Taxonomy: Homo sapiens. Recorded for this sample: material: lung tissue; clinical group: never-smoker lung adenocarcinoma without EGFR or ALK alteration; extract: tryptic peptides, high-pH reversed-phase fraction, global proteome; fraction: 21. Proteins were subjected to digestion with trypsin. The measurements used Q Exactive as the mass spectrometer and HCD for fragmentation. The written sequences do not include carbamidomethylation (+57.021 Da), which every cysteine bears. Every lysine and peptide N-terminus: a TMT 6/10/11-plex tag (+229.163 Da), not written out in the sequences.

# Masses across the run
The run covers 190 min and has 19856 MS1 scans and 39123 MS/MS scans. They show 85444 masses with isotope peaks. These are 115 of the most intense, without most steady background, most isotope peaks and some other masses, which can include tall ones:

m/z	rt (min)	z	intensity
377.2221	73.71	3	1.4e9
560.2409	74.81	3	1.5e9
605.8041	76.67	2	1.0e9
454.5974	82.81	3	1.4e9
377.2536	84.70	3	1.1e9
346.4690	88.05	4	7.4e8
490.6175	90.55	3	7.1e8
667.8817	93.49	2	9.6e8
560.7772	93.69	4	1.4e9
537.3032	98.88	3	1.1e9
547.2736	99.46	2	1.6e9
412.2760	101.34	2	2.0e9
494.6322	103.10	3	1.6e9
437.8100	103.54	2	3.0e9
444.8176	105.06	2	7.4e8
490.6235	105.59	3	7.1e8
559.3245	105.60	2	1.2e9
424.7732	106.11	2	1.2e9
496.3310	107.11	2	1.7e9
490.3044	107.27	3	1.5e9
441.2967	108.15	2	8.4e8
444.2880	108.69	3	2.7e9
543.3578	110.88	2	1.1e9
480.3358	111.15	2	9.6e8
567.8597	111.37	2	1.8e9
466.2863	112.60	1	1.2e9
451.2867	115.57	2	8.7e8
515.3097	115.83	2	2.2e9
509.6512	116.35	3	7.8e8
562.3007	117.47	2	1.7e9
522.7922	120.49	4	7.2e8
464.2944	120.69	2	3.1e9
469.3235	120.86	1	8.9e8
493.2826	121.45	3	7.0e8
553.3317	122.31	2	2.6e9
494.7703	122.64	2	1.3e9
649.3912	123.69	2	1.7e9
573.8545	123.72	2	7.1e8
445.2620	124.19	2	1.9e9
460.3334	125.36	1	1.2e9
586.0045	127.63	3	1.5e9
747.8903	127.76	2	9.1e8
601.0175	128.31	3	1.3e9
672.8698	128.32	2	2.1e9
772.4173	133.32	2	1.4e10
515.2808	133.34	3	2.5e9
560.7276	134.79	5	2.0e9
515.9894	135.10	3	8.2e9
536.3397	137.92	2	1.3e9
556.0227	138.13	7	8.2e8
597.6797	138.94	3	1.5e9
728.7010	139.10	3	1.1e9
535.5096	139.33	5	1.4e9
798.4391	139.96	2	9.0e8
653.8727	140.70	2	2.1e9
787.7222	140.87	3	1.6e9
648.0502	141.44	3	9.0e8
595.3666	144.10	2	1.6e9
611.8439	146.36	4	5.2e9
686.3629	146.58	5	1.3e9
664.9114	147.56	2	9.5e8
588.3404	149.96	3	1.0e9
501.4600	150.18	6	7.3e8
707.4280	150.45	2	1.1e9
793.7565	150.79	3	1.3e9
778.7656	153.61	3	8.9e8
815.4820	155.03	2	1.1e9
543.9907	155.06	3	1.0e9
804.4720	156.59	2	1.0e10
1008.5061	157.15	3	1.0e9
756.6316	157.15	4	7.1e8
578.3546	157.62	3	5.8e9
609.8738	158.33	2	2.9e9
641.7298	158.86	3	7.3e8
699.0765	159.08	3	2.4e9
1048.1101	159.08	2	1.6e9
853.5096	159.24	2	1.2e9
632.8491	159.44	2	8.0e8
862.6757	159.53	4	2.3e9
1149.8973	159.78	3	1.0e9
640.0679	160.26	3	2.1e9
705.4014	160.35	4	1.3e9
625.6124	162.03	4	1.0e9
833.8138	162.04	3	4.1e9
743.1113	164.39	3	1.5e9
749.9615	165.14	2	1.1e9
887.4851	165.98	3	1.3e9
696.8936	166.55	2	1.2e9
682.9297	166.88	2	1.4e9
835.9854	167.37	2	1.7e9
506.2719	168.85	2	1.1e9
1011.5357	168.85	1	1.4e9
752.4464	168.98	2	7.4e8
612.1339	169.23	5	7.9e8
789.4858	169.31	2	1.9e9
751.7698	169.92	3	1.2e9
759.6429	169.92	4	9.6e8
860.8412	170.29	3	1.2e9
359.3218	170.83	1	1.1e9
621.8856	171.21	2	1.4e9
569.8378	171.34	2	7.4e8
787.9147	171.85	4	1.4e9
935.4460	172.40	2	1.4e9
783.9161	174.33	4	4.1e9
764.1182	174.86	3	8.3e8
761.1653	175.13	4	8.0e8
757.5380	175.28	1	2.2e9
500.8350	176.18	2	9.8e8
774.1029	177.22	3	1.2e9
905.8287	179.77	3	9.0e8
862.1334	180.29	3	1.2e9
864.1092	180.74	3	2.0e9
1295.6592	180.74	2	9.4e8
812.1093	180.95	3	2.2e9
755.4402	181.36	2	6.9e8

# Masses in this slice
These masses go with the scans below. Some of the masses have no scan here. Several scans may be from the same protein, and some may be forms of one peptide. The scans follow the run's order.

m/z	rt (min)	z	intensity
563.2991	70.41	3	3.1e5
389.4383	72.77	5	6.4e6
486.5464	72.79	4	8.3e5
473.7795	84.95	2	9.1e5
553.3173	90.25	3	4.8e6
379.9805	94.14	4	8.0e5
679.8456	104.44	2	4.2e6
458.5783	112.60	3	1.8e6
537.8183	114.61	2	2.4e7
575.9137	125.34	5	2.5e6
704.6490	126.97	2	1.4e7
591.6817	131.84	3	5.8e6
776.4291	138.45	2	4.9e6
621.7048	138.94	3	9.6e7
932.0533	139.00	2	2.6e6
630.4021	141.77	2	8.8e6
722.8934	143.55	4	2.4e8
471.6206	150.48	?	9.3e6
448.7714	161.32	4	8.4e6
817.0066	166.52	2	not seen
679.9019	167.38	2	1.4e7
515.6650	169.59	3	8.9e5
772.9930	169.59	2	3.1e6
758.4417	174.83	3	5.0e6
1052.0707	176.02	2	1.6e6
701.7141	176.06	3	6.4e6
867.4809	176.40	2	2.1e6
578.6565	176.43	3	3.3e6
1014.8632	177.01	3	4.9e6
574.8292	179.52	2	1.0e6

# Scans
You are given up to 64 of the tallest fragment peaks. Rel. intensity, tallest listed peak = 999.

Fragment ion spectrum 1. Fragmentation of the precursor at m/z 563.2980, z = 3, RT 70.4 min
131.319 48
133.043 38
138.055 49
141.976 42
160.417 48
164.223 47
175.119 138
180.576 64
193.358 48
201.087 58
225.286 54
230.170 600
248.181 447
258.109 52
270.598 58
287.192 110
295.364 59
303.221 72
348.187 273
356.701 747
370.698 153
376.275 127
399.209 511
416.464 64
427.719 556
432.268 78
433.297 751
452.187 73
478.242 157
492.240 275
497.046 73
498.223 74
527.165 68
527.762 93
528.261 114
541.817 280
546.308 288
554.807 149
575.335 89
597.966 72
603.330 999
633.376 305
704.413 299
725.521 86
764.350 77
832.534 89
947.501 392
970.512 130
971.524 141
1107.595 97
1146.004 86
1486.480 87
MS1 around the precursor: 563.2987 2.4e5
Ranking:
1. TTNGHGGEAAEGK isolated at M+1 (secure, 99%)
From: Tripartite motif-containing protein 29 (TRIM29, Q14134)
Peak annotations:
| m/z | ion |
|---|---|
| 376.275 | y1 |
| 433.297 | y2 |
| 633.376 | y4 |
| 704.413 | y5 |
| 947.501 | y8 |
| 432.268 | b2 |
| 546.308 | b3 |
| 603.330 | b4 |
| 370.698 | b5^2 |
| 399.209 | b6^2 |
| 427.719 | b7^2 |
| 492.240 | b8^2 |
| 527.762 | b9^2 |
| 303.221 | a1 |
| 575.335 | a4 |
| 201.087 | EA internal |
| 258.109 | GEA internal |
| 230.170 | cleaved tag |
| 528.261 | b9^2 M+1 |

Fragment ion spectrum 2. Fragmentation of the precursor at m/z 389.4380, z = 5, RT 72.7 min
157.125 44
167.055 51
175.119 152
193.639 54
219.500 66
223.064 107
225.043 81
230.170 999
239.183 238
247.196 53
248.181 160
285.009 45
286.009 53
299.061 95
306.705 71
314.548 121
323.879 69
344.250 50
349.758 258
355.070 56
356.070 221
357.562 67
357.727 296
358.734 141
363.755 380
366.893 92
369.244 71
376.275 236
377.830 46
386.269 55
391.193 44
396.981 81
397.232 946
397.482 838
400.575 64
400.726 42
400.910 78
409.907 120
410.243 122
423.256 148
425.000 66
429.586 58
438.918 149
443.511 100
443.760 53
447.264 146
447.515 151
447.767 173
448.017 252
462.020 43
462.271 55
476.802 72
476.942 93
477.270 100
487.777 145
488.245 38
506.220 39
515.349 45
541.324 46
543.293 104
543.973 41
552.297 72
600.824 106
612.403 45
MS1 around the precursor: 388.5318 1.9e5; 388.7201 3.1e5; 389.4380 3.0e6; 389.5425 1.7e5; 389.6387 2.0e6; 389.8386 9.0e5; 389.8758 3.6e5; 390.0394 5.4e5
Ranking:
1. RKPEEESPRK (probable, 90%)
From: Nuclear autoantigenic sperm protein (NASP, P49321)
Peak annotations:
| m/z | ion |
|---|---|
| 376.275 | y1 |
| 358.734 | y4^2 |
| 423.256 | y5^2 |
| 487.777 | y6^2 |
| 552.297 | y7^2 |
| 600.824 | y8^2 |
| 386.269 | b1 |
| 193.639 | b1^2 |
| 323.879 | b4^3 |
| 366.893 | b5^3 |
| 409.907 | b6^3 |
| 438.918 | b7^3 |
| 515.349 | y2-NH3 |
| 612.403 | y3-NH3 |
| 306.705 | y3-NH3^2 |
| 543.293 | y7-H2O^2 |
| 363.755 | b2-NH3^2 |
| 476.802 | b4-NH3^2 |
| 541.324 | b5-NH3^2 |
| 230.170 | cleaved tag |
| 410.243 | b6^3 M+1 |

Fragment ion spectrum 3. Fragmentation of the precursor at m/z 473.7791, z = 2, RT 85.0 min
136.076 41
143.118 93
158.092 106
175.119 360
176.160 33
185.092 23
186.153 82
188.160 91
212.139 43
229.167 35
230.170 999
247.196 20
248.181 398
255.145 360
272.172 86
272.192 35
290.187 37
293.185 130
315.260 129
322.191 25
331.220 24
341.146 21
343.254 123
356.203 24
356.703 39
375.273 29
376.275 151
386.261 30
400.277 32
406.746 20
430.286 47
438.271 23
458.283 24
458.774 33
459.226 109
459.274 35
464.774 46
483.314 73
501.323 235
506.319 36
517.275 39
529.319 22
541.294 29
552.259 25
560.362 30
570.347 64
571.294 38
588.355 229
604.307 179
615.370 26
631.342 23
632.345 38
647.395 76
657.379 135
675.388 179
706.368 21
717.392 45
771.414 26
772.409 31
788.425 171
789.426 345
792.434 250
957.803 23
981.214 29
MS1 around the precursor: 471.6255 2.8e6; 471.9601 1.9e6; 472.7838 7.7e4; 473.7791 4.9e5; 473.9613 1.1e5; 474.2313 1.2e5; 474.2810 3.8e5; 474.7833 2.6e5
Ranking:
1. LSASSPR (favoured, 80%)
2. ISASSPR (outside chance, 15%)
I/L variants: identical fragment masses.
From: Zinc finger MYND domain-containing protein 11 (ZMYND11, Q15326) (or a close relative)
Peak annotations, taking the likeliest candidate:
| m/z | ion |
|---|---|
| 175.119 | y1 |
| 272.172 | y2 |
| 517.275 | y5 |
| 604.307 | y6 |
| 343.254 | b1 |
| 430.286 | b2 |
| 501.323 | b3 |
| 588.355 | b4 |
| 675.388 | b5 |
| 158.092 | y1-NH3 |
| 255.145 | y2-NH3 |
| 483.314 | b3-H2O |
| 570.347 | b4-H2O |
| 657.379 | b5-H2O |
| 315.260 | a1 |
| 560.362 | a4 |
| 647.395 | a5 |
| 464.774 | parent-H2O^2 |
| 230.170 | cleaved tag |

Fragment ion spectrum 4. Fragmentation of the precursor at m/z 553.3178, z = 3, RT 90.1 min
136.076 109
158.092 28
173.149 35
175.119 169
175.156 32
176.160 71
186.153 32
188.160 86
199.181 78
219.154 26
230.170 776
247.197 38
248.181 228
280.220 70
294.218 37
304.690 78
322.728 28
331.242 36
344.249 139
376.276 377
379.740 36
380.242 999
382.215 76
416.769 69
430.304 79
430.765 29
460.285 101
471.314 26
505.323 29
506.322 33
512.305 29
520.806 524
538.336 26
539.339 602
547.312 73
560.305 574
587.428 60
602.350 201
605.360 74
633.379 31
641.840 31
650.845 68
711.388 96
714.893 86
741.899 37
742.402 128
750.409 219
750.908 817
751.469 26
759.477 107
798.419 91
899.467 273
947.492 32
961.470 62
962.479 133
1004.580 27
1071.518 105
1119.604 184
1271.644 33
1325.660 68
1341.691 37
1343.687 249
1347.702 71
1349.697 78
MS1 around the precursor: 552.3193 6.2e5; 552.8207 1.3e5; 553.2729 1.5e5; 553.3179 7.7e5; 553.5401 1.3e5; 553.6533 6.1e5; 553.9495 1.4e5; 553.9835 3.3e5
Ranking:
1. KGDTSGDYK (secure, 99%)
From: Annexin A5 (ANXA5, P08758)
Peak annotations:
| m/z | ion |
|---|---|
| 376.276 | y1 |
| 539.339 | y2 |
| 711.388 | y4 |
| 798.419 | y5 |
| 899.467 | y6 |
| 1071.518 | y8 |
| 587.428 | b1 |
| 294.218 | b1^2 |
| 322.728 | b2^2 |
| 759.477 | b3 |
| 380.242 | b3^2 |
| 430.765 | b4^2 |
| 1004.580 | b6 |
| 1119.604 | b7 |
| 560.305 | b7^2 |
| 641.840 | b8^2 |
| 547.312 | parent-H2O^3 |
| 136.076 | immonium Y |
| 230.170 | cleaved tag |

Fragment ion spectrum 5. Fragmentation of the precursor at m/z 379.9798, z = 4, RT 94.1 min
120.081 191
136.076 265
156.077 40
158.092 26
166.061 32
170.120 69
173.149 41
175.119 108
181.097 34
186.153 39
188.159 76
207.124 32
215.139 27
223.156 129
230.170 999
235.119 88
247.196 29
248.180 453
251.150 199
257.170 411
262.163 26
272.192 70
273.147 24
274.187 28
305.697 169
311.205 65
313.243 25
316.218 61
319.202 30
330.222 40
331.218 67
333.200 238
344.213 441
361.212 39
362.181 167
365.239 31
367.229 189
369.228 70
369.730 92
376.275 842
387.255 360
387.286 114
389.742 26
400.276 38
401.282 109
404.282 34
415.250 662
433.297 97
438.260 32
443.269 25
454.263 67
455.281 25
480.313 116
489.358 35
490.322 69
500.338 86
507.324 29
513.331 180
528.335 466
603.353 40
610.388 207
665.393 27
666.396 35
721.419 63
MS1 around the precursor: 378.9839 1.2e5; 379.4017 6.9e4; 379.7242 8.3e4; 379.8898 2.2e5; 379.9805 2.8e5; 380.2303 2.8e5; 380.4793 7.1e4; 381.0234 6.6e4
Ranking:
1. NAIHLEPHK (secure, 99%)
From: Headcase protein homolog (HECA, Q9UBI9)
Peak annotations:
| m/z | ion |
|---|---|
| 376.275 | y1 |
| 513.331 | y2 |
| 257.170 | y2^2 |
| 610.388 | y3 |
| 305.697 | y3^2 |
| 344.213 | b1 |
| 415.250 | b2 |
| 528.335 | b3 |
| 665.393 | b4 |
| 333.200 | b4^2 |
| 389.742 | b5^2 |
| 454.263 | b6^2 |
| 721.419 | y4-H2O |
| 361.212 | y4-H2O^2 |
| 316.218 | a1 |
| 387.255 | a2 |
| 500.338 | a3 |
| 207.124 | PH-CO internal |
| 223.156 | IH-CO internal |
| 235.119 | PH internal |
| 251.150 | IH internal |
| 230.170 | cleaved tag |

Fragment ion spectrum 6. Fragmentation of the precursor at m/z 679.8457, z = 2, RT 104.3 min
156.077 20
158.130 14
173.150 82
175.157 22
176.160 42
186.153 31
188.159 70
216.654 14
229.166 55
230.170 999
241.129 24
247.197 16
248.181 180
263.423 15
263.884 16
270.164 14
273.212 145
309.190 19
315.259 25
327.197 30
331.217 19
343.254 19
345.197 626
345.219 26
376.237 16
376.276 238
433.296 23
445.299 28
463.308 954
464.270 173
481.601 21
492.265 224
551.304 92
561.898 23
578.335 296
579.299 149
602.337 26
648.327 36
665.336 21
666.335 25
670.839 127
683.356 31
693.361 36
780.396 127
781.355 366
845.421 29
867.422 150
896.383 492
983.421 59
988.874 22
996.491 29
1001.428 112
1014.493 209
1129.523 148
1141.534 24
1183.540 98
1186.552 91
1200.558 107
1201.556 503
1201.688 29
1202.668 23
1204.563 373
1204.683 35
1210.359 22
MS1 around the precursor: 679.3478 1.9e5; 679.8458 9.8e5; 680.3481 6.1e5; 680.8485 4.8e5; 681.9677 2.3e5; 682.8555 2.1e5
Ranking:
1. DFSSDDSK (secure, 99%)
From: Arf-GAP with coiled-coil, ANK repeat and PH domain-containing protein 2 (ACAP2, Q15057)
Peak annotations:
| m/z | ion |
|---|---|
| 376.276 | y1 |
| 463.308 | y2 |
| 578.335 | y3 |
| 693.361 | y4 |
| 780.396 | y5 |
| 867.422 | y6 |
| 1014.493 | y7 |
| 345.197 | b1 |
| 492.265 | b2 |
| 579.299 | b3 |
| 666.335 | b4 |
| 781.355 | b5 |
| 896.383 | b6 |
| 983.421 | b7 |
| 445.299 | y2-H2O |
| 996.491 | y7-H2O |
| 464.270 | a2 |
| 551.304 | a3 |
| 670.839 | parent-H2O^2 |
| 230.170 | cleaved tag |

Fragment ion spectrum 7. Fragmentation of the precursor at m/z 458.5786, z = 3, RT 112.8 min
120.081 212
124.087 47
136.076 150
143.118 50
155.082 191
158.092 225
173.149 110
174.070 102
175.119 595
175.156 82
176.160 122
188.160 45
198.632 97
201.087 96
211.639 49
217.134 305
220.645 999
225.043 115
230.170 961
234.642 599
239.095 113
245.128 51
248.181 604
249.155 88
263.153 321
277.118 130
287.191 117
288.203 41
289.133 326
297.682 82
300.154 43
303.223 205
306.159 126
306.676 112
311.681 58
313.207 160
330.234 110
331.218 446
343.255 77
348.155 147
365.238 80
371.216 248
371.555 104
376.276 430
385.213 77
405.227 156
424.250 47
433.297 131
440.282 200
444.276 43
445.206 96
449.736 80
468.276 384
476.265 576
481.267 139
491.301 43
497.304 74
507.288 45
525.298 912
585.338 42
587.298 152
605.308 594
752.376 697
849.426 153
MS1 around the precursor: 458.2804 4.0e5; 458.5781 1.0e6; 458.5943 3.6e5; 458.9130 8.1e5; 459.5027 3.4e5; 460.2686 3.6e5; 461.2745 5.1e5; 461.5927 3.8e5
Ranking:
1. THGPFEAVMR (secure, 99%)
From: E3 ubiquitin-protein ligase RNF213 (RNF213, Q63HN8)
Peak annotations:
| m/z | ion |
|---|---|
| 175.119 | y1 |
| 306.159 | y2 |
| 405.227 | y3 |
| 476.265 | y4 |
| 605.308 | y5 |
| 752.376 | y6 |
| 849.426 | y7 |
| 331.218 | b1 |
| 468.276 | b2 |
| 234.642 | b2^2 |
| 525.298 | b3 |
| 263.153 | b3^2 |
| 311.681 | b4^2 |
| 385.213 | b5^2 |
| 449.736 | b6^2 |
| 158.092 | y1-NH3 |
| 289.133 | y2-NH3 |
| 587.298 | y5-H2O |
| 507.288 | b3-H2O |
| 303.223 | a1 |
| 440.282 | a2 |
| 497.304 | a3 |
| 155.082 | GP internal |
| 201.087 | EA internal |
| 217.134 | PF-CO internal |
| 245.128 | PF internal |
| 277.118 | FE internal |
| 300.154 | EAV internal |
| 348.155 | FEA internal |
| 445.206 | PFEA internal |
| 120.081 | immonium F |
| 230.170 | cleaved tag |

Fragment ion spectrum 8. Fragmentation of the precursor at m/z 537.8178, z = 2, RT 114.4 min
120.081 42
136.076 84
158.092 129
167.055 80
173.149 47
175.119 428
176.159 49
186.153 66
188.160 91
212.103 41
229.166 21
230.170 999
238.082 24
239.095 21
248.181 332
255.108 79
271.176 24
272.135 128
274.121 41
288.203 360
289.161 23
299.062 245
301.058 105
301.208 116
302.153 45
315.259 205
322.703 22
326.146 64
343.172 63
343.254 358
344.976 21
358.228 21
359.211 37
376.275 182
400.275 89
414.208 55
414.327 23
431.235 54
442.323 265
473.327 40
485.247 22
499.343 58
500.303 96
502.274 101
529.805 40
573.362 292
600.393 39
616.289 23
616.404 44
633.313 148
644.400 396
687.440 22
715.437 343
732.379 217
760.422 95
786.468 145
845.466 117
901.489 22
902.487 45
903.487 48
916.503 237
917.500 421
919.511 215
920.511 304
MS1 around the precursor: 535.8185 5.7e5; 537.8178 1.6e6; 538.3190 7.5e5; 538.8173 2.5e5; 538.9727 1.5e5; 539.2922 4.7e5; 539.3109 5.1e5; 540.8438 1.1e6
Ranking:
1. LVMAAANR (secure, 99%)
From: Trifunctional enzyme subunit beta, mitochondrial (HADHB, P55084)
Peak annotations:
| m/z | ion |
|---|---|
| 175.119 | y1 |
| 289.161 | y2 |
| 431.235 | y4 |
| 502.274 | y5 |
| 633.313 | y6 |
| 732.379 | y7 |
| 343.254 | b1 |
| 442.323 | b2 |
| 573.362 | b3 |
| 644.400 | b4 |
| 715.437 | b5 |
| 786.468 | b6 |
| 158.092 | y1-NH3 |
| 272.135 | y2-NH3 |
| 343.172 | y3-NH3 |
| 414.208 | y4-NH3 |
| 485.247 | y5-NH3 |
| 616.289 | y6-NH3 |
| 315.259 | a1 |
| 414.327 | a2 |
| 616.404 | a4 |
| 687.440 | a5 |
| 274.121 | MAA internal |
| 302.153 | VMA internal |
| 230.170 | cleaved tag |

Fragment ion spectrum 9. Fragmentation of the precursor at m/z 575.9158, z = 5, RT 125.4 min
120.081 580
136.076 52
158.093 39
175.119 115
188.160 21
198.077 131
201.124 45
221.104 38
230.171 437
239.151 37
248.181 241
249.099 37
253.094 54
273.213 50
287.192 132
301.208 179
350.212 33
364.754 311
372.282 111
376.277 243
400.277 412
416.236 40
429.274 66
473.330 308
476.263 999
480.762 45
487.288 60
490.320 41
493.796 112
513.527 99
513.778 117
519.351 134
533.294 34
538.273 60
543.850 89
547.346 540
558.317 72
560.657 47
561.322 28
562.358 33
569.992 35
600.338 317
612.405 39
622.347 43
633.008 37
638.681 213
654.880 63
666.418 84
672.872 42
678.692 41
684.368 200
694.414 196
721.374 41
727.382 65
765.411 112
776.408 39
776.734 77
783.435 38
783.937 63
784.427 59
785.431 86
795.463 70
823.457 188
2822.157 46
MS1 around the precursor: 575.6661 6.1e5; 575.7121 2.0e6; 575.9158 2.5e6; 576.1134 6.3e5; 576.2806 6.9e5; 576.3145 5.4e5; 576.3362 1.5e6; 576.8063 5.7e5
Ranking:
1. GLFFEHDLRGQTQEEEVRPK isolated at M+2 (secure, 99%)
From: Protein CASC3 (CASC3, O15234)
Peak annotations:
| m/z | ion |
|---|---|
| 376.277 | y1 |
| 473.330 | y2 |
| 364.754 | y4^2 |
| 429.274 | y5^2 |
| 493.796 | y6^2 |
| 558.317 | y7^2 |
| 622.347 | y8^2 |
| 600.338 | y13^3 |
| 638.681 | y14^3 |
| 684.368 | y15^3 |
| 727.382 | y16^3 |
| 776.408 | y17^3 |
| 287.192 | b1 |
| 400.277 | b2 |
| 547.346 | b3 |
| 694.414 | b4 |
| 823.457 | b5 |
| 480.762 | b6^2 |
| 538.273 | b7^2 |
| 672.872 | b9^2 |
| 765.411 | b11^2 |
| 612.405 | y3-NH3 |
| 372.282 | a2 |
| 519.351 | a3 |
| 666.418 | a4 |
| 795.463 | a5 |
| 253.094 | HD internal |
| 120.081 | immonium F |
| 230.171 | cleaved tag |

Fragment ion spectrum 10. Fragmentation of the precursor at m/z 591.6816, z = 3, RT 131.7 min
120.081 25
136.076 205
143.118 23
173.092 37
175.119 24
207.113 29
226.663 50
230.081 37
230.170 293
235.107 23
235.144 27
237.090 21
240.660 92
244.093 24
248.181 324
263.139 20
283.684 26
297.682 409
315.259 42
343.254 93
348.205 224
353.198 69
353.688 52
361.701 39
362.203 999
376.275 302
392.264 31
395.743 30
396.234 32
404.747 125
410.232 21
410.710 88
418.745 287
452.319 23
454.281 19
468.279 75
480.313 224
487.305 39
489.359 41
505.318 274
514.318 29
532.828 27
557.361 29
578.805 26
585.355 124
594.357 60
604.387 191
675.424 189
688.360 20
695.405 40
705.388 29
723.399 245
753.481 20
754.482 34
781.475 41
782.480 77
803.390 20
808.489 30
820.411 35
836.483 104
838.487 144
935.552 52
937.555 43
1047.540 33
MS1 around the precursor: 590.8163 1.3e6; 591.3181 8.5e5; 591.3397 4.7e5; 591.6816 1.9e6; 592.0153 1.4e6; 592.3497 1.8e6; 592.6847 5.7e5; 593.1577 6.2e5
Ranking:
1. LHNEIVYAVEK (secure, 99%)
From: E3 ubiquitin-protein ligase RNF213 (RNF213, Q63HN8)
Peak annotations:
| m/z | ion |
|---|---|
| 376.275 | y1 |
| 505.318 | y2 |
| 604.387 | y3 |
| 675.424 | y4 |
| 838.487 | y5 |
| 937.555 | y6 |
| 343.254 | b1 |
| 480.313 | b2 |
| 240.660 | b2^2 |
| 594.357 | b3 |
| 297.682 | b3^2 |
| 723.399 | b4 |
| 362.203 | b4^2 |
| 836.483 | b5 |
| 418.745 | b5^2 |
| 935.552 | b6 |
| 468.279 | b6^2 |
| 487.305 | y2-H2O |
| 705.388 | b4-H2O |
| 353.198 | b4-H2O^2 |
| 353.688 | b4-NH3^2 |
| 410.232 | b5-NH3^2 |
| 315.259 | a1 |
| 452.319 | a2 |
| 695.405 | a4 |
| 808.489 | a5 |
| 207.113 | YA-CO internal |
| 235.107 | YA internal |
| 235.144 | VY-CO internal |
| 244.093 | NE internal |
| 263.139 | VY internal |
| 136.076 | immonium Y |
| 230.170 | cleaved tag |

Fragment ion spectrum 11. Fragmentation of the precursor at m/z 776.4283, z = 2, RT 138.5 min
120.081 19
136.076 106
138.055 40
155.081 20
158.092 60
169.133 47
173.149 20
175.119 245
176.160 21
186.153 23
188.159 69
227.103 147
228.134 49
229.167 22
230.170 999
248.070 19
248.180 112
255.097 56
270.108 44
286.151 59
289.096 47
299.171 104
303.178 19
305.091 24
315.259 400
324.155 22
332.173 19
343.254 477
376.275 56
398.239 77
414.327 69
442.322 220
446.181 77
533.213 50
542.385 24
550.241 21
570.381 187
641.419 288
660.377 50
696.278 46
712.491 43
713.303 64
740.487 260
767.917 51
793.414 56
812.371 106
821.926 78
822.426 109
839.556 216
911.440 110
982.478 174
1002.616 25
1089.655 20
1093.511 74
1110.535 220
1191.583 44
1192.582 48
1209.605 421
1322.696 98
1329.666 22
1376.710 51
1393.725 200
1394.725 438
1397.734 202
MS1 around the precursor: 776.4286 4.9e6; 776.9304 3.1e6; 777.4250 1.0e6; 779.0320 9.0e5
Ranking:
1. IVQAVVYSCGAR (secure, 99%)
From: Long-chain-fatty-acid--CoA ligase 5 (ACSL5, Q9ULC5)
Peak annotations:
| m/z | ion |
|---|---|
| 175.119 | y1 |
| 303.178 | y3 |
| 550.241 | y5 |
| 713.303 | y6 |
| 812.371 | y7 |
| 911.440 | y8 |
| 982.478 | y9 |
| 1110.535 | y10 |
| 1209.605 | y11 |
| 343.254 | b1 |
| 442.322 | b2 |
| 570.381 | b3 |
| 641.419 | b4 |
| 740.487 | b5 |
| 839.556 | b6 |
| 1002.616 | b7 |
| 1089.655 | b8 |
| 158.092 | y1-NH3 |
| 286.151 | y3-NH3 |
| 446.181 | y4-NH3 |
| 533.213 | y5-NH3 |
| 696.278 | y6-NH3 |
| 1093.511 | y10-NH3 |
| 1192.582 | y11-NH3 |
| 315.259 | a1 |
| 414.327 | a2 |
| 542.385 | a3 |
| 712.491 | a5 |
| 767.917 | parent-NH3^2 |
| 228.134 | VQ internal |
| 248.070 | SC internal |
| 289.096 | CGA internal |
| 299.171 | VQA internal |
| 305.091 | SCG internal |
| 398.239 | VQAV internal |
| 136.076 | immonium Y |
| 230.170 | cleaved tag |

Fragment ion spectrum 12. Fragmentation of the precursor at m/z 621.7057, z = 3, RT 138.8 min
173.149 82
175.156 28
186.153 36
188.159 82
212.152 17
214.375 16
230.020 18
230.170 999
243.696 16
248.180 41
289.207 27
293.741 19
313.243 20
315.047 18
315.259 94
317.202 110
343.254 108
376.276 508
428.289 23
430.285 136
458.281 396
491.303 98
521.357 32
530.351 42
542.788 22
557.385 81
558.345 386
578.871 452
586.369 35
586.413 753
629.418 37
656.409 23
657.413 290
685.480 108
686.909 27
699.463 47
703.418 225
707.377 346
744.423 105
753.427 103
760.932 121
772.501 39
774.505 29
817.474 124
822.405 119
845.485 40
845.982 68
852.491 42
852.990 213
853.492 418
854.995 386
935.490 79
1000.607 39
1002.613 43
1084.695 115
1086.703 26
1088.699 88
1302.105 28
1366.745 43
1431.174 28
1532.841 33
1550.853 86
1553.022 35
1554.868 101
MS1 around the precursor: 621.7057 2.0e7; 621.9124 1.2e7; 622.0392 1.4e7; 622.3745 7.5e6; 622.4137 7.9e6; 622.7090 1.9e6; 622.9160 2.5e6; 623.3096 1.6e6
Ranking:
1. LDIKLDSEDK (secure, 99%)
From: Elongation factor 2 (EEF2, P13639)
Peak annotations:
| m/z | ion |
|---|---|
| 376.276 | y1 |
| 491.303 | y2 |
| 707.377 | y4 |
| 822.405 | y5 |
| 935.490 | y6 |
| 703.418 | y8^2 |
| 760.932 | y9^2 |
| 343.254 | b1 |
| 458.281 | b2 |
| 521.357 | b5^2 |
| 578.871 | b6^2 |
| 686.909 | b8^2 |
| 744.423 | b9^2 |
| 315.259 | a1 |
| 430.285 | a2 |
| 699.463 | DIKL internal |
| 230.170 | cleaved tag |

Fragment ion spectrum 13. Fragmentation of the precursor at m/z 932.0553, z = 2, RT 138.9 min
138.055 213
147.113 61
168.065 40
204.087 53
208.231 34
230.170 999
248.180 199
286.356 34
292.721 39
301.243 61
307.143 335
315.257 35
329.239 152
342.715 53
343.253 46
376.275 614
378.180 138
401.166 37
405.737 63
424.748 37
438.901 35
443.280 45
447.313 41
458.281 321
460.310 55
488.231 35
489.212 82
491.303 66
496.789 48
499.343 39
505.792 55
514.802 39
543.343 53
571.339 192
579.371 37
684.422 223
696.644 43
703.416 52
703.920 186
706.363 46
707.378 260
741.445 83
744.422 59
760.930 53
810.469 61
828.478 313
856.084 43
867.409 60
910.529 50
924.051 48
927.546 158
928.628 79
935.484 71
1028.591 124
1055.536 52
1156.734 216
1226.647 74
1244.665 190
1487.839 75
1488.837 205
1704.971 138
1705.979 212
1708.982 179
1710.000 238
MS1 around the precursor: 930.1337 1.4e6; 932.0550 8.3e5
Same neutral mass as scan 12, at another charge and at about the same time. The peaks in common include that scan's b2, b9^2, y1, y2, y4, y6, y8^2 and y9^2.
Ranking:
1. LDIKLDSEDK (secure, 98%)
From: Elongation factor 2 (EEF2, P13639)
Peak annotations:
| m/z | ion |
|---|---|
| 376.275 | y1 |
| 491.303 | y2 |
| 707.378 | y4 |
| 935.484 | y6 |
| 703.416 | y8^2 |
| 760.930 | y9^2 |
| 343.253 | b1 |
| 458.281 | b2 |
| 928.628 | b4 |
| 1156.734 | b6 |
| 1487.839 | b9 |
| 744.422 | b9^2 |
| 315.257 | a1 |
| 230.170 | cleaved tag |

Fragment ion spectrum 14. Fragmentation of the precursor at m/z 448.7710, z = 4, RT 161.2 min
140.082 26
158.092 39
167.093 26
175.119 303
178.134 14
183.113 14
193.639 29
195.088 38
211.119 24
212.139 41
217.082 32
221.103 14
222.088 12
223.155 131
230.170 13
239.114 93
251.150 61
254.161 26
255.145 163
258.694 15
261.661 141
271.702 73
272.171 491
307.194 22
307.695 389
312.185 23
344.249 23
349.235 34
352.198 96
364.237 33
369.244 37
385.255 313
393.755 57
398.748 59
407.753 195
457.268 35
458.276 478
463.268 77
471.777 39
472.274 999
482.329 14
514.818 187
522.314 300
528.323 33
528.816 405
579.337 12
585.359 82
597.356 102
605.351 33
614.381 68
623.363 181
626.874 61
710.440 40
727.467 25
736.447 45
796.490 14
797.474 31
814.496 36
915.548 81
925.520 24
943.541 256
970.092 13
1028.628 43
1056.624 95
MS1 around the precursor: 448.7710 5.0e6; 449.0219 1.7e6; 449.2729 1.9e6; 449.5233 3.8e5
Ranking:
1. RLDLSELLTHIPR (secure, 99%)
From: Headcase protein homolog (HECA, Q9UBI9)
Peak annotations:
| m/z | ion |
|---|---|
| 175.119 | y1 |
| 272.171 | y2 |
| 385.255 | y3 |
| 522.314 | y4 |
| 261.661 | y4^2 |
| 623.363 | y5 |
| 312.185 | y5^2 |
| 736.447 | y6 |
| 193.639 | b1^2 |
| 614.381 | b3 |
| 307.695 | b3^2 |
| 727.467 | b4 |
| 364.237 | b4^2 |
| 814.496 | b5 |
| 407.753 | b5^2 |
| 943.541 | b6 |
| 472.274 | b6^2 |
| 1056.624 | b7 |
| 528.816 | b7^2 |
| 585.359 | b8^2 |
| 158.092 | y1-NH3 |
| 254.161 | y2-H2O |
| 255.145 | y2-NH3 |
| 605.351 | y5-H2O |
| 482.329 | b2-NH3 |
| 597.356 | b3-NH3 |
| 710.440 | b4-NH3 |
| 796.490 | b5-H2O |
| 797.474 | b5-NH3 |
| 398.748 | b5-H2O^2 |
| 463.268 | b6-H2O^2 |
| 626.874 | b9-H2O^2 |
| 915.548 | a6 |
| 1028.628 | a7 |
| 211.119 | TH-CO internal |
| 217.082 | SE internal |
| 221.103 | TH-H2O internal |
| 223.155 | HI-CO internal |
| 239.114 | TH internal |
| 251.150 | HI internal |
| 352.198 | LTH internal |
| 457.268 | ELLT internal |
| 230.170 | cleaved tag |

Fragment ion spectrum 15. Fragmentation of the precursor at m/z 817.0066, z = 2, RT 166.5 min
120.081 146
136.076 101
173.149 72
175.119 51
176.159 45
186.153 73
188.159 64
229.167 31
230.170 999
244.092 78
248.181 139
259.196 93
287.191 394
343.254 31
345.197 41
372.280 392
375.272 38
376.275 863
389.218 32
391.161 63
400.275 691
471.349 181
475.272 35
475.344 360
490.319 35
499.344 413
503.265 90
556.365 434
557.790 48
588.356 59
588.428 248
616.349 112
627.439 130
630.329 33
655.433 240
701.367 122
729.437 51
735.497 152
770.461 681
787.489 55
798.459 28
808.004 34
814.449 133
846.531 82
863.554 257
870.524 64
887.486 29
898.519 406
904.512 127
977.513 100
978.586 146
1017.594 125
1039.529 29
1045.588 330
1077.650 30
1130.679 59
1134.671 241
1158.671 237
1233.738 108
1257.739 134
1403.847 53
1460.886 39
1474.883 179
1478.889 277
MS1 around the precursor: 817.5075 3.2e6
Ranking:
1. GLVGVDQFLVK (secure, 99%)
From: Elongation factor 2 (EEF2, P13639)
Peak annotations:
| m/z | ion |
|---|---|
| 376.275 | y1 |
| 475.344 | y2 |
| 588.428 | y3 |
| 735.497 | y4 |
| 863.554 | y5 |
| 978.586 | y6 |
| 1077.650 | y7 |
| 1134.671 | y8 |
| 1233.738 | y9 |
| 287.191 | b1 |
| 400.275 | b2 |
| 499.344 | b3 |
| 556.365 | b4 |
| 655.433 | b5 |
| 770.461 | b6 |
| 898.519 | b7 |
| 1045.588 | b8 |
| 1158.671 | b9 |
| 1257.739 | b10 |
| 846.531 | y5-NH3 |
| 259.196 | a1 |
| 372.280 | a2 |
| 471.349 | a3 |
| 627.439 | a5 |
| 870.524 | a7 |
| 1017.594 | a8 |
| 1130.679 | a9 |
| 808.004 | parent-H2O^2 |
| 244.092 | DQ internal |
| 389.218 | QFL internal |
| 391.161 | DQF internal |
| 120.081 | immonium F |
| 230.170 | cleaved tag |

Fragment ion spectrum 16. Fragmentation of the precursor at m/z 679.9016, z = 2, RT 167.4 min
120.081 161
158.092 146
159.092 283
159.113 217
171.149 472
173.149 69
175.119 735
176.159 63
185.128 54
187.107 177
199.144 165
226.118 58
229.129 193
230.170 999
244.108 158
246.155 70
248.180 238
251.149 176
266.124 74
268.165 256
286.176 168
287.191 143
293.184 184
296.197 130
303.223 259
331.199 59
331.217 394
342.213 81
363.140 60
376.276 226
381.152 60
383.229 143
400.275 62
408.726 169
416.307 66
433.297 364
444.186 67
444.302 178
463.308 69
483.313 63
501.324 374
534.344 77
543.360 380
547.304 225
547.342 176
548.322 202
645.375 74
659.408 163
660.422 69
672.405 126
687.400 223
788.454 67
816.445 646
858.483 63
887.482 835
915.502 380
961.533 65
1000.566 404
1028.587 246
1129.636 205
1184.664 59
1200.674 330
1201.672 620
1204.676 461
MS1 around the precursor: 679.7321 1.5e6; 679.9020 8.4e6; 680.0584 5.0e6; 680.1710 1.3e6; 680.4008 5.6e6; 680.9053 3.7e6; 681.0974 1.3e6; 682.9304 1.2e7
Ranking:
1. TLGWEALLAR (secure, 99%)
From: Serine/threonine-protein kinase N1 (PKN1, Q16512)
Peak annotations:
| m/z | ion |
|---|---|
| 175.119 | y1 |
| 246.155 | y2 |
| 543.360 | y5 |
| 672.405 | y6 |
| 858.483 | y7 |
| 915.502 | y8 |
| 1028.587 | y9 |
| 331.217 | b1 |
| 444.302 | b2 |
| 501.324 | b3 |
| 687.400 | b4 |
| 816.445 | b5 |
| 887.482 | b6 |
| 1000.566 | b7 |
| 158.092 | y1-NH3 |
| 229.129 | y2-NH3 |
| 342.213 | y3-NH3 |
| 483.313 | b3-H2O |
| 303.223 | a1 |
| 416.307 | a2 |
| 659.408 | a4 |
| 788.454 | a5 |
| 185.128 | AL internal |
| 244.108 | GW internal |
| 444.186 | GWEA internal |
| 159.092 | immonium W |
| 230.170 | cleaved tag |

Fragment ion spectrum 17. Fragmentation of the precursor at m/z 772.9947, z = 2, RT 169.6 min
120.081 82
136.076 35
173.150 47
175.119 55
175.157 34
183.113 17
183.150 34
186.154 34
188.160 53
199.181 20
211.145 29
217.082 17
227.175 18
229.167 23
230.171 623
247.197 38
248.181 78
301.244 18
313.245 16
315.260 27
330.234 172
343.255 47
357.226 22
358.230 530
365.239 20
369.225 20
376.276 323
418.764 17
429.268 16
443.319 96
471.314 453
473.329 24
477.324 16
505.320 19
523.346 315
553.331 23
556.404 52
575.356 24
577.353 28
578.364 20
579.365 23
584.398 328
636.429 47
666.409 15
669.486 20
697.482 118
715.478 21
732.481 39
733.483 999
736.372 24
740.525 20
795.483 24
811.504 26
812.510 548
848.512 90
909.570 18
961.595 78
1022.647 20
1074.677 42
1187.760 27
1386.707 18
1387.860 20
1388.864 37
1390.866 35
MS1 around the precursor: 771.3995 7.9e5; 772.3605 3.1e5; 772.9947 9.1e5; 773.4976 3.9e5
Ranking:
1. QLILDPIFK (secure, 99%)
From: Elongation factor 2 (EEF2, P13639)
Peak annotations:
| m/z | ion |
|---|---|
| 376.276 | y1 |
| 523.346 | y2 |
| 636.429 | y3 |
| 733.483 | y4 |
| 848.512 | y5 |
| 961.595 | y6 |
| 1074.677 | y7 |
| 1187.760 | y8 |
| 358.230 | b1 |
| 471.314 | b2 |
| 584.398 | b3 |
| 697.482 | b4 |
| 812.510 | b5 |
| 909.570 | b6 |
| 1022.647 | b7 |
| 795.483 | b5-NH3 |
| 330.234 | a1 |
| 443.319 | a2 |
| 556.404 | a3 |
| 669.486 | a4 |
| 183.150 | PI-CO internal |
| 199.181 | LI-CO internal |
| 211.145 | PI internal |
| 227.175 | LI internal |
| 120.081 | immonium F |
| 230.171 | cleaved tag |

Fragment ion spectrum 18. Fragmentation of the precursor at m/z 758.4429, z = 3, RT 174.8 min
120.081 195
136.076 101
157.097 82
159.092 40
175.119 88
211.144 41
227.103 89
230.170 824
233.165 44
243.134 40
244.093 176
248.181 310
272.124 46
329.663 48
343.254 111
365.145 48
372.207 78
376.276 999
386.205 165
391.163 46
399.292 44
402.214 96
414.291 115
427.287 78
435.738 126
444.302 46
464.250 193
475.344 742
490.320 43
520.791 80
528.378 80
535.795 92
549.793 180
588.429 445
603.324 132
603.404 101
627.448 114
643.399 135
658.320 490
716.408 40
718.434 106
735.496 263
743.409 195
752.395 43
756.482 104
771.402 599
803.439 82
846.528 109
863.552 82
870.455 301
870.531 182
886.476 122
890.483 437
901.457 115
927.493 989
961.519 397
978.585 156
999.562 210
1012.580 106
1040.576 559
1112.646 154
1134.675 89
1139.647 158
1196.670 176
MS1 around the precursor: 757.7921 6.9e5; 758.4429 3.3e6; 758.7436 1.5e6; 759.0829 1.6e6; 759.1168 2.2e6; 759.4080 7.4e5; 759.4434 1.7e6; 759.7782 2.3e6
Against scan 15, this peptide measures about 640.31 Da heavier. Shared peaks include scan 15's y1, y2, y3, y4, y5, y6 and y8. Moved by the same mass: that scan's b1 to 927.493 (b7 here), b2 to 1040.576 (b8 here), b3 to 1139.647 (b9 here), b4 to 1196.670 (b10 here).
Ranking:
1. PCGNIVGLVGVDQFLVK (secure, 99%)
From: Elongation factor 2 (EEF2, P13639)
Peak annotations:
| m/z | ion |
|---|---|
| 376.276 | y1 |
| 475.344 | y2 |
| 588.429 | y3 |
| 735.496 | y4 |
| 863.552 | y5 |
| 978.585 | y6 |
| 1134.675 | y8 |
| 658.320 | b4 |
| 771.402 | b5 |
| 927.493 | b7 |
| 1040.576 | b8 |
| 1139.647 | b9 |
| 1196.670 | b10 |
| 846.528 | y5-NH3 |
| 743.409 | a5 |
| 1012.580 | a8 |
| 157.097 | VG internal |
| 244.093 | DQ internal |
| 272.124 | GVD internal |
| 391.163 | DQF internal |
| 120.081 | immonium F |
| 230.170 | cleaved tag |

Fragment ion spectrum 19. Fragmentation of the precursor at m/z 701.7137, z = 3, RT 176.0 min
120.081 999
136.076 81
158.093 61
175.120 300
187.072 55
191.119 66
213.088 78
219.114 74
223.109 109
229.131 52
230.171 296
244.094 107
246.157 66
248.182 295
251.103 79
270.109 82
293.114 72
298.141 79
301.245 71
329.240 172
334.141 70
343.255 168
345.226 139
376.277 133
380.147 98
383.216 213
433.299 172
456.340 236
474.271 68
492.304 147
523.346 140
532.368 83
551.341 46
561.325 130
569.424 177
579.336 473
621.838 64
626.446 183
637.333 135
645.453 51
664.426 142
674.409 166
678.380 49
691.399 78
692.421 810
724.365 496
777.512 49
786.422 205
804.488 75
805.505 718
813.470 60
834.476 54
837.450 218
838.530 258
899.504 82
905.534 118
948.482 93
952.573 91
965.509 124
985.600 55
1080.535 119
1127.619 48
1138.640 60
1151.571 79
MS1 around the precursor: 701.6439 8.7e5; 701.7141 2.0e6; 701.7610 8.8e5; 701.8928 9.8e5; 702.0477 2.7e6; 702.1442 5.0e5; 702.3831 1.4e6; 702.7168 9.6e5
Ranking:
1. VYSLLFADQLSYEVAR (secure, 99%)
From: E3 ubiquitin-protein ligase RNF213 (RNF213, Q63HN8)
Peak annotations:
| m/z | ion |
|---|---|
| 175.120 | y1 |
| 246.157 | y2 |
| 345.226 | y3 |
| 474.271 | y4 |
| 637.333 | y5 |
| 724.365 | y6 |
| 837.450 | y7 |
| 965.509 | y8 |
| 1080.535 | y9 |
| 1151.571 | y10 |
| 329.240 | b1 |
| 492.304 | b2 |
| 579.336 | b3 |
| 692.421 | b4 |
| 805.505 | b5 |
| 952.573 | b6 |
| 1138.640 | b8 |
| 158.093 | y1-NH3 |
| 229.131 | y2-NH3 |
| 948.482 | y8-NH3 |
| 561.325 | b3-H2O |
| 674.409 | b4-H2O |
| 301.245 | a1 |
| 551.341 | a3 |
| 664.426 | a4 |
| 777.512 | a5 |
| 187.072 | AD internal |
| 191.119 | FA-CO internal |
| 219.114 | FA internal |
| 223.109 | YS-CO internal |
| 244.094 | DQ internal |
| 251.103 | YS internal |
| 293.114 | YE internal |
| 334.141 | FAD internal |
| 380.147 | SYE internal |
| 120.081 | immonium F |
| 136.076 | immonium Y |
| 230.171 | cleaved tag |

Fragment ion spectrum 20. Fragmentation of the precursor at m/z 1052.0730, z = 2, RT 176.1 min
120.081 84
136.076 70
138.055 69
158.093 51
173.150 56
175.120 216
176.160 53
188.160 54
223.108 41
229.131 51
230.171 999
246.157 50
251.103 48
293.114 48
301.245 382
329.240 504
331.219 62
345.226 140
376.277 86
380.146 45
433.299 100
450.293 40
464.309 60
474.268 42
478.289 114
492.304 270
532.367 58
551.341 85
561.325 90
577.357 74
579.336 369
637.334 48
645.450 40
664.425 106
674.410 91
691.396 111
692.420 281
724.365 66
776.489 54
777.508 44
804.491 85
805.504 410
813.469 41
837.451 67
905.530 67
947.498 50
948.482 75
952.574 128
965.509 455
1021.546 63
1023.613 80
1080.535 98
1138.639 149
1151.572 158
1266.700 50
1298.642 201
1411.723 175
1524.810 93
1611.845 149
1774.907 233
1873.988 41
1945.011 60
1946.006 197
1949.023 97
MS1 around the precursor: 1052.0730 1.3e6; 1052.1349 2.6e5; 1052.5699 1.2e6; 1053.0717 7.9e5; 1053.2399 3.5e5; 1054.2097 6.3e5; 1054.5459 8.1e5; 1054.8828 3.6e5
Same neutral mass as scan 19, in a different charge state and at about the same time. The peaks in common include that scan's y3, y4, y5, y6, y7, y8, y9 and y10.
Ranking:
1. VYSLLFADQLSYEVAR (secure, 99%)
From: E3 ubiquitin-protein ligase RNF213 (RNF213, Q63HN8)
Peak annotations:
| m/z | ion |
|---|---|
| 175.120 | y1 |
| 246.157 | y2 |
| 345.226 | y3 |
| 474.268 | y4 |
| 637.334 | y5 |
| 724.365 | y6 |
| 837.451 | y7 |
| 965.509 | y8 |
| 1080.535 | y9 |
| 1151.572 | y10 |
| 1298.642 | y11 |
| 1411.723 | y12 |
| 1524.810 | y13 |
| 1611.845 | y14 |
| 1774.907 | y15 |
| 329.240 | b1 |
| 492.304 | b2 |
| 579.336 | b3 |
| 692.420 | b4 |
| 805.504 | b5 |
| 952.574 | b6 |
| 1023.613 | b7 |
| 1138.639 | b8 |
| 1266.700 | b9 |
| 158.093 | y1-NH3 |
| 229.131 | y2-NH3 |
| 947.498 | y8-H2O |
| 948.482 | y8-NH3 |
| 561.325 | b3-H2O |
| 674.410 | b4-H2O |
| 301.245 | a1 |
| 464.309 | a2 |
| 551.341 | a3 |
| 664.425 | a4 |
| 777.508 | a5 |
| 223.108 | YS-CO internal |
| 251.103 | YS internal |
| 293.114 | YE internal |
| 380.146 | SYE internal |
| 120.081 | immonium F |
| 136.076 | immonium Y |
| 230.171 | cleaved tag |

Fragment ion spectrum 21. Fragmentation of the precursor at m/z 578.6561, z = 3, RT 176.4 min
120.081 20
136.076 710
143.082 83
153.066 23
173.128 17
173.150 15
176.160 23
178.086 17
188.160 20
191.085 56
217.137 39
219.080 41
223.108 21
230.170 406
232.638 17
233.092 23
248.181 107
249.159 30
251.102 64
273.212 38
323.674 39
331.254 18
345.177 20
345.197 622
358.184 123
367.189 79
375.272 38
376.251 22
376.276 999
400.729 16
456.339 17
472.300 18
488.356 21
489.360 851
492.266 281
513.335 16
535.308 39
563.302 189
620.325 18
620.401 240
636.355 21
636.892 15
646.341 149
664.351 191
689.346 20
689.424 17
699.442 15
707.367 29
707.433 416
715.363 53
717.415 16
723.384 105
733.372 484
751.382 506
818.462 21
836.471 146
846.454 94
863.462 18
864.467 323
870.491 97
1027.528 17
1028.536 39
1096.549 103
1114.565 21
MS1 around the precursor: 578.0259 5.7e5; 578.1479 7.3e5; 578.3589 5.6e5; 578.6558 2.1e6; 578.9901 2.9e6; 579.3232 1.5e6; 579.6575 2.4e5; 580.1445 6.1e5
Ranking:
1. N(+0.98)FATSLYSMIK (secure, 99%)
From: Annexin A5 (ANXA5, P08758)
Peak annotations:
| m/z | ion |
|---|---|
| 376.276 | y1 |
| 489.360 | y2 |
| 620.401 | y3 |
| 707.433 | y4 |
| 870.491 | y5 |
| 345.197 | b1 |
| 492.266 | b2 |
| 563.302 | b3 |
| 664.351 | b4 |
| 751.382 | b5 |
| 864.467 | b6 |
| 1027.528 | b7 |
| 1114.565 | b8 |
| 689.424 | y4-H2O |
| 646.341 | b4-H2O |
| 733.372 | b5-H2O |
| 846.454 | b6-H2O |
| 1096.549 | b8-H2O |
| 535.308 | a3 |
| 636.355 | a4 |
| 723.384 | a5 |
| 836.471 | a6 |
| 191.085 | SM-CO internal |
| 219.080 | SM internal |
| 223.108 | YS-CO internal |
| 233.092 | YS-H2O internal |
| 251.102 | YS internal |
| 120.081 | immonium F |
| 136.076 | immonium Y |
| 230.170 | cleaved tag |

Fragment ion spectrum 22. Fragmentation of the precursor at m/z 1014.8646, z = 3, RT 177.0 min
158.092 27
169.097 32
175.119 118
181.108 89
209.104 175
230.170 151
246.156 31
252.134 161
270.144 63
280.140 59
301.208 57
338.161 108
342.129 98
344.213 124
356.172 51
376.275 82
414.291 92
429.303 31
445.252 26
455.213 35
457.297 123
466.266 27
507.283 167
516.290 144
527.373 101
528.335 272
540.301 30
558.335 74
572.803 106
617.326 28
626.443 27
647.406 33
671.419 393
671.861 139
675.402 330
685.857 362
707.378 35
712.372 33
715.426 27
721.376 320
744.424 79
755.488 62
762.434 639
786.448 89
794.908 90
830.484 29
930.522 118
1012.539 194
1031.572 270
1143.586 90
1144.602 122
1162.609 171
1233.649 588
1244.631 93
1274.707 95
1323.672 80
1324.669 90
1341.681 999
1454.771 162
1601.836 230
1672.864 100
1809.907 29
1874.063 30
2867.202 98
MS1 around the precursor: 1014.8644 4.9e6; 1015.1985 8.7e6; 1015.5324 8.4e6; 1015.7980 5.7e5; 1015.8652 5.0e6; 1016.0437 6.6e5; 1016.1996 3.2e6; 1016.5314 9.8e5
Ranking:
1. NLAFSPATMAHAFLPTMPEDLLAQAR (secure, 99%)
From: E3 ubiquitin-protein ligase RNF213 (RNF213, Q63HN8)
Peak annotations:
| m/z | ion |
|---|---|
| 175.119 | y1 |
| 246.156 | y2 |
| 445.252 | y4 |
| 558.335 | y5 |
| 671.419 | y6 |
| 786.448 | y7 |
| 1012.539 | y9 |
| 1143.586 | y10 |
| 1244.631 | y11 |
| 1341.681 | y12 |
| 1454.771 | y13 |
| 1601.836 | y14 |
| 1672.864 | y15 |
| 344.213 | b1 |
| 457.297 | b2 |
| 528.335 | b3 |
| 675.402 | b4 |
| 762.434 | b5 |
| 930.522 | b7 |
| 1031.572 | b8 |
| 1162.609 | b9 |
| 1233.649 | b10 |
| 685.857 | b11^2 |
| 721.376 | b12^2 |
| 794.908 | b13^2 |
| 158.092 | y1-NH3 |
| 1323.672 | y12-H2O |
| 744.424 | b5-H2O |
| 1144.602 | b9-H2O |
| 712.372 | b12-H2O^2 |
| 429.303 | a2 |
| 647.406 | a4 |
| 169.097 | PA internal |
| 181.108 | AH-CO internal |
| 209.104 | AH internal |
| 252.134 | PAT-H2O internal |
| 270.144 | PAT internal |
| 280.140 | AHA internal |
| 342.129 | PED internal |
| 356.172 | HAF internal |
| 455.213 | PEDL internal |
| 230.170 | cleaved tag |
| 1324.669 | y12-H2O M+1 |

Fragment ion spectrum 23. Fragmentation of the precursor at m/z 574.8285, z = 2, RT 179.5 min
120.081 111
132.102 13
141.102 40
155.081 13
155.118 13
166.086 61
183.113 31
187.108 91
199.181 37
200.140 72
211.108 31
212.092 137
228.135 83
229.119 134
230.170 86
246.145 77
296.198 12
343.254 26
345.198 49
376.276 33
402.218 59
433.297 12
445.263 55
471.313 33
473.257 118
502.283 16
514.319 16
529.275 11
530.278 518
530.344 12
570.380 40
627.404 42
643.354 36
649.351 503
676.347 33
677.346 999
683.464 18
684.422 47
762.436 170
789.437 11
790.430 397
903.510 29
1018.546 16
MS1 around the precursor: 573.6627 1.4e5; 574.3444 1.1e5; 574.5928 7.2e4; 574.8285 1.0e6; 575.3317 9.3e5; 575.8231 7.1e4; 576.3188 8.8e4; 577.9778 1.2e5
Ranking:
1. DGAGFLINL (secure, 99%)
From: Elongation factor 2 (EEF2, P13639)
Peak annotations:
| m/z | ion |
|---|---|
| 132.102 | y1 |
| 246.145 | y2 |
| 345.198 | b1 |
| 402.218 | b2 |
| 473.257 | b3 |
| 530.278 | b4 |
| 677.346 | b5 |
| 790.430 | b6 |
| 903.510 | b7 |
| 228.135 | y2-H2O |
| 229.119 | y2-NH3 |
| 445.263 | a3 |
| 502.283 | a4 |
| 649.351 | a5 |
| 762.436 | a6 |
| 120.081 | immonium F |
| 230.170 | cleaved tag |

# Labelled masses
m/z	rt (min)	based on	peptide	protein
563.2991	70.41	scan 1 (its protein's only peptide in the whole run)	TTNGHGGEAAEGK isolated at M+1	TRIM29 (rests on one peptide)
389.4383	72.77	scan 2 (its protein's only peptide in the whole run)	RKPEEESPRK	NASP (rests on one peptide)
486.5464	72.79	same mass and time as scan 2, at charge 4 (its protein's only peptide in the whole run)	RKPEEESPRK	NASP (rests on one peptide)
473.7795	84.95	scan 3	LSASSPR (I or L uncertain)	ZMYND11 (or a close relative)
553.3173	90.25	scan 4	KGDTSGDYK	ANXA5
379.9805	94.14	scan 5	NAIHLEPHK	HECA
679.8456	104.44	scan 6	DFSSDDSK	ACAP2
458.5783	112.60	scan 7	THGPFEAVMR	RNF213
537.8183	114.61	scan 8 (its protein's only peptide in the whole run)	LVMAAANR	HADHB (rests on one peptide)
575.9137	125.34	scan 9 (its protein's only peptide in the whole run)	GLFFEHDLRGQTQEEEVRPK isolated at M+2	CASC3 (rests on one peptide)
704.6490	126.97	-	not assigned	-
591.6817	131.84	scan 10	LHNEIVYAVEK	RNF213
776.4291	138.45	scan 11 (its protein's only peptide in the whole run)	IVQAVVYSCGAR	ACSL5 (rests on one peptide)
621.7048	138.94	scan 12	LDIKLDSEDK	EEF2
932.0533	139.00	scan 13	LDIKLDSEDK	EEF2
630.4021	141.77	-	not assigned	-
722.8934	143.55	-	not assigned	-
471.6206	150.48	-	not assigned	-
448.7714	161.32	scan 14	RLDLSELLTHIPR	HECA
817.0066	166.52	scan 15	GLVGVDQFLVK	EEF2
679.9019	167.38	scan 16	TLGWEALLAR	PKN1
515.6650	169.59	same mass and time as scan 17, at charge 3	QLILDPIFK	EEF2
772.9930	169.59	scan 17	QLILDPIFK	EEF2
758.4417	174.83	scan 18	PCGNIVGLVGVDQFLVK	EEF2
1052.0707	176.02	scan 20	VYSLLFADQLSYEVAR	RNF213
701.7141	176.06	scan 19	VYSLLFADQLSYEVAR	RNF213
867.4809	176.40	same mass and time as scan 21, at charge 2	N(+0.98)FATSLYSMIK	ANXA5
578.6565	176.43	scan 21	N(+0.98)FATSLYSMIK	ANXA5
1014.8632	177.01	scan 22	NLAFSPATMAHAFLPTMPEDLLAQAR	RNF213
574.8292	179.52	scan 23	DGAGFLINL	EEF2

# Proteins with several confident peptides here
- Scans 4 and 21: 2 peptides of Annexin A5 (ANXA5, P08758). These scans cover residues 291-309 of its 320 residues.
- Scans 5 and 14: 2 peptides of Headcase protein homolog (HECA, Q9UBI9). These scans cover residues 300-308 and 346-358 of its 543 residues.
- Scans 7, 10, 19, 20 and 22: 4 peptides of E3 ubiquitin-protein ligase RNF213 (RNF213, Q63HN8). These scans cover residues 1891-1906, 3967-3976, 4467-4492 and 4890-4900 of its 5207 residues.
- Scans 12, 13, 15, 17, 18 and 23: 5 peptides of Elongation factor 2 (EEF2, P13639). These scans cover residues 94-102, 291-299, 319-328 and 465-481 of its 858 residues.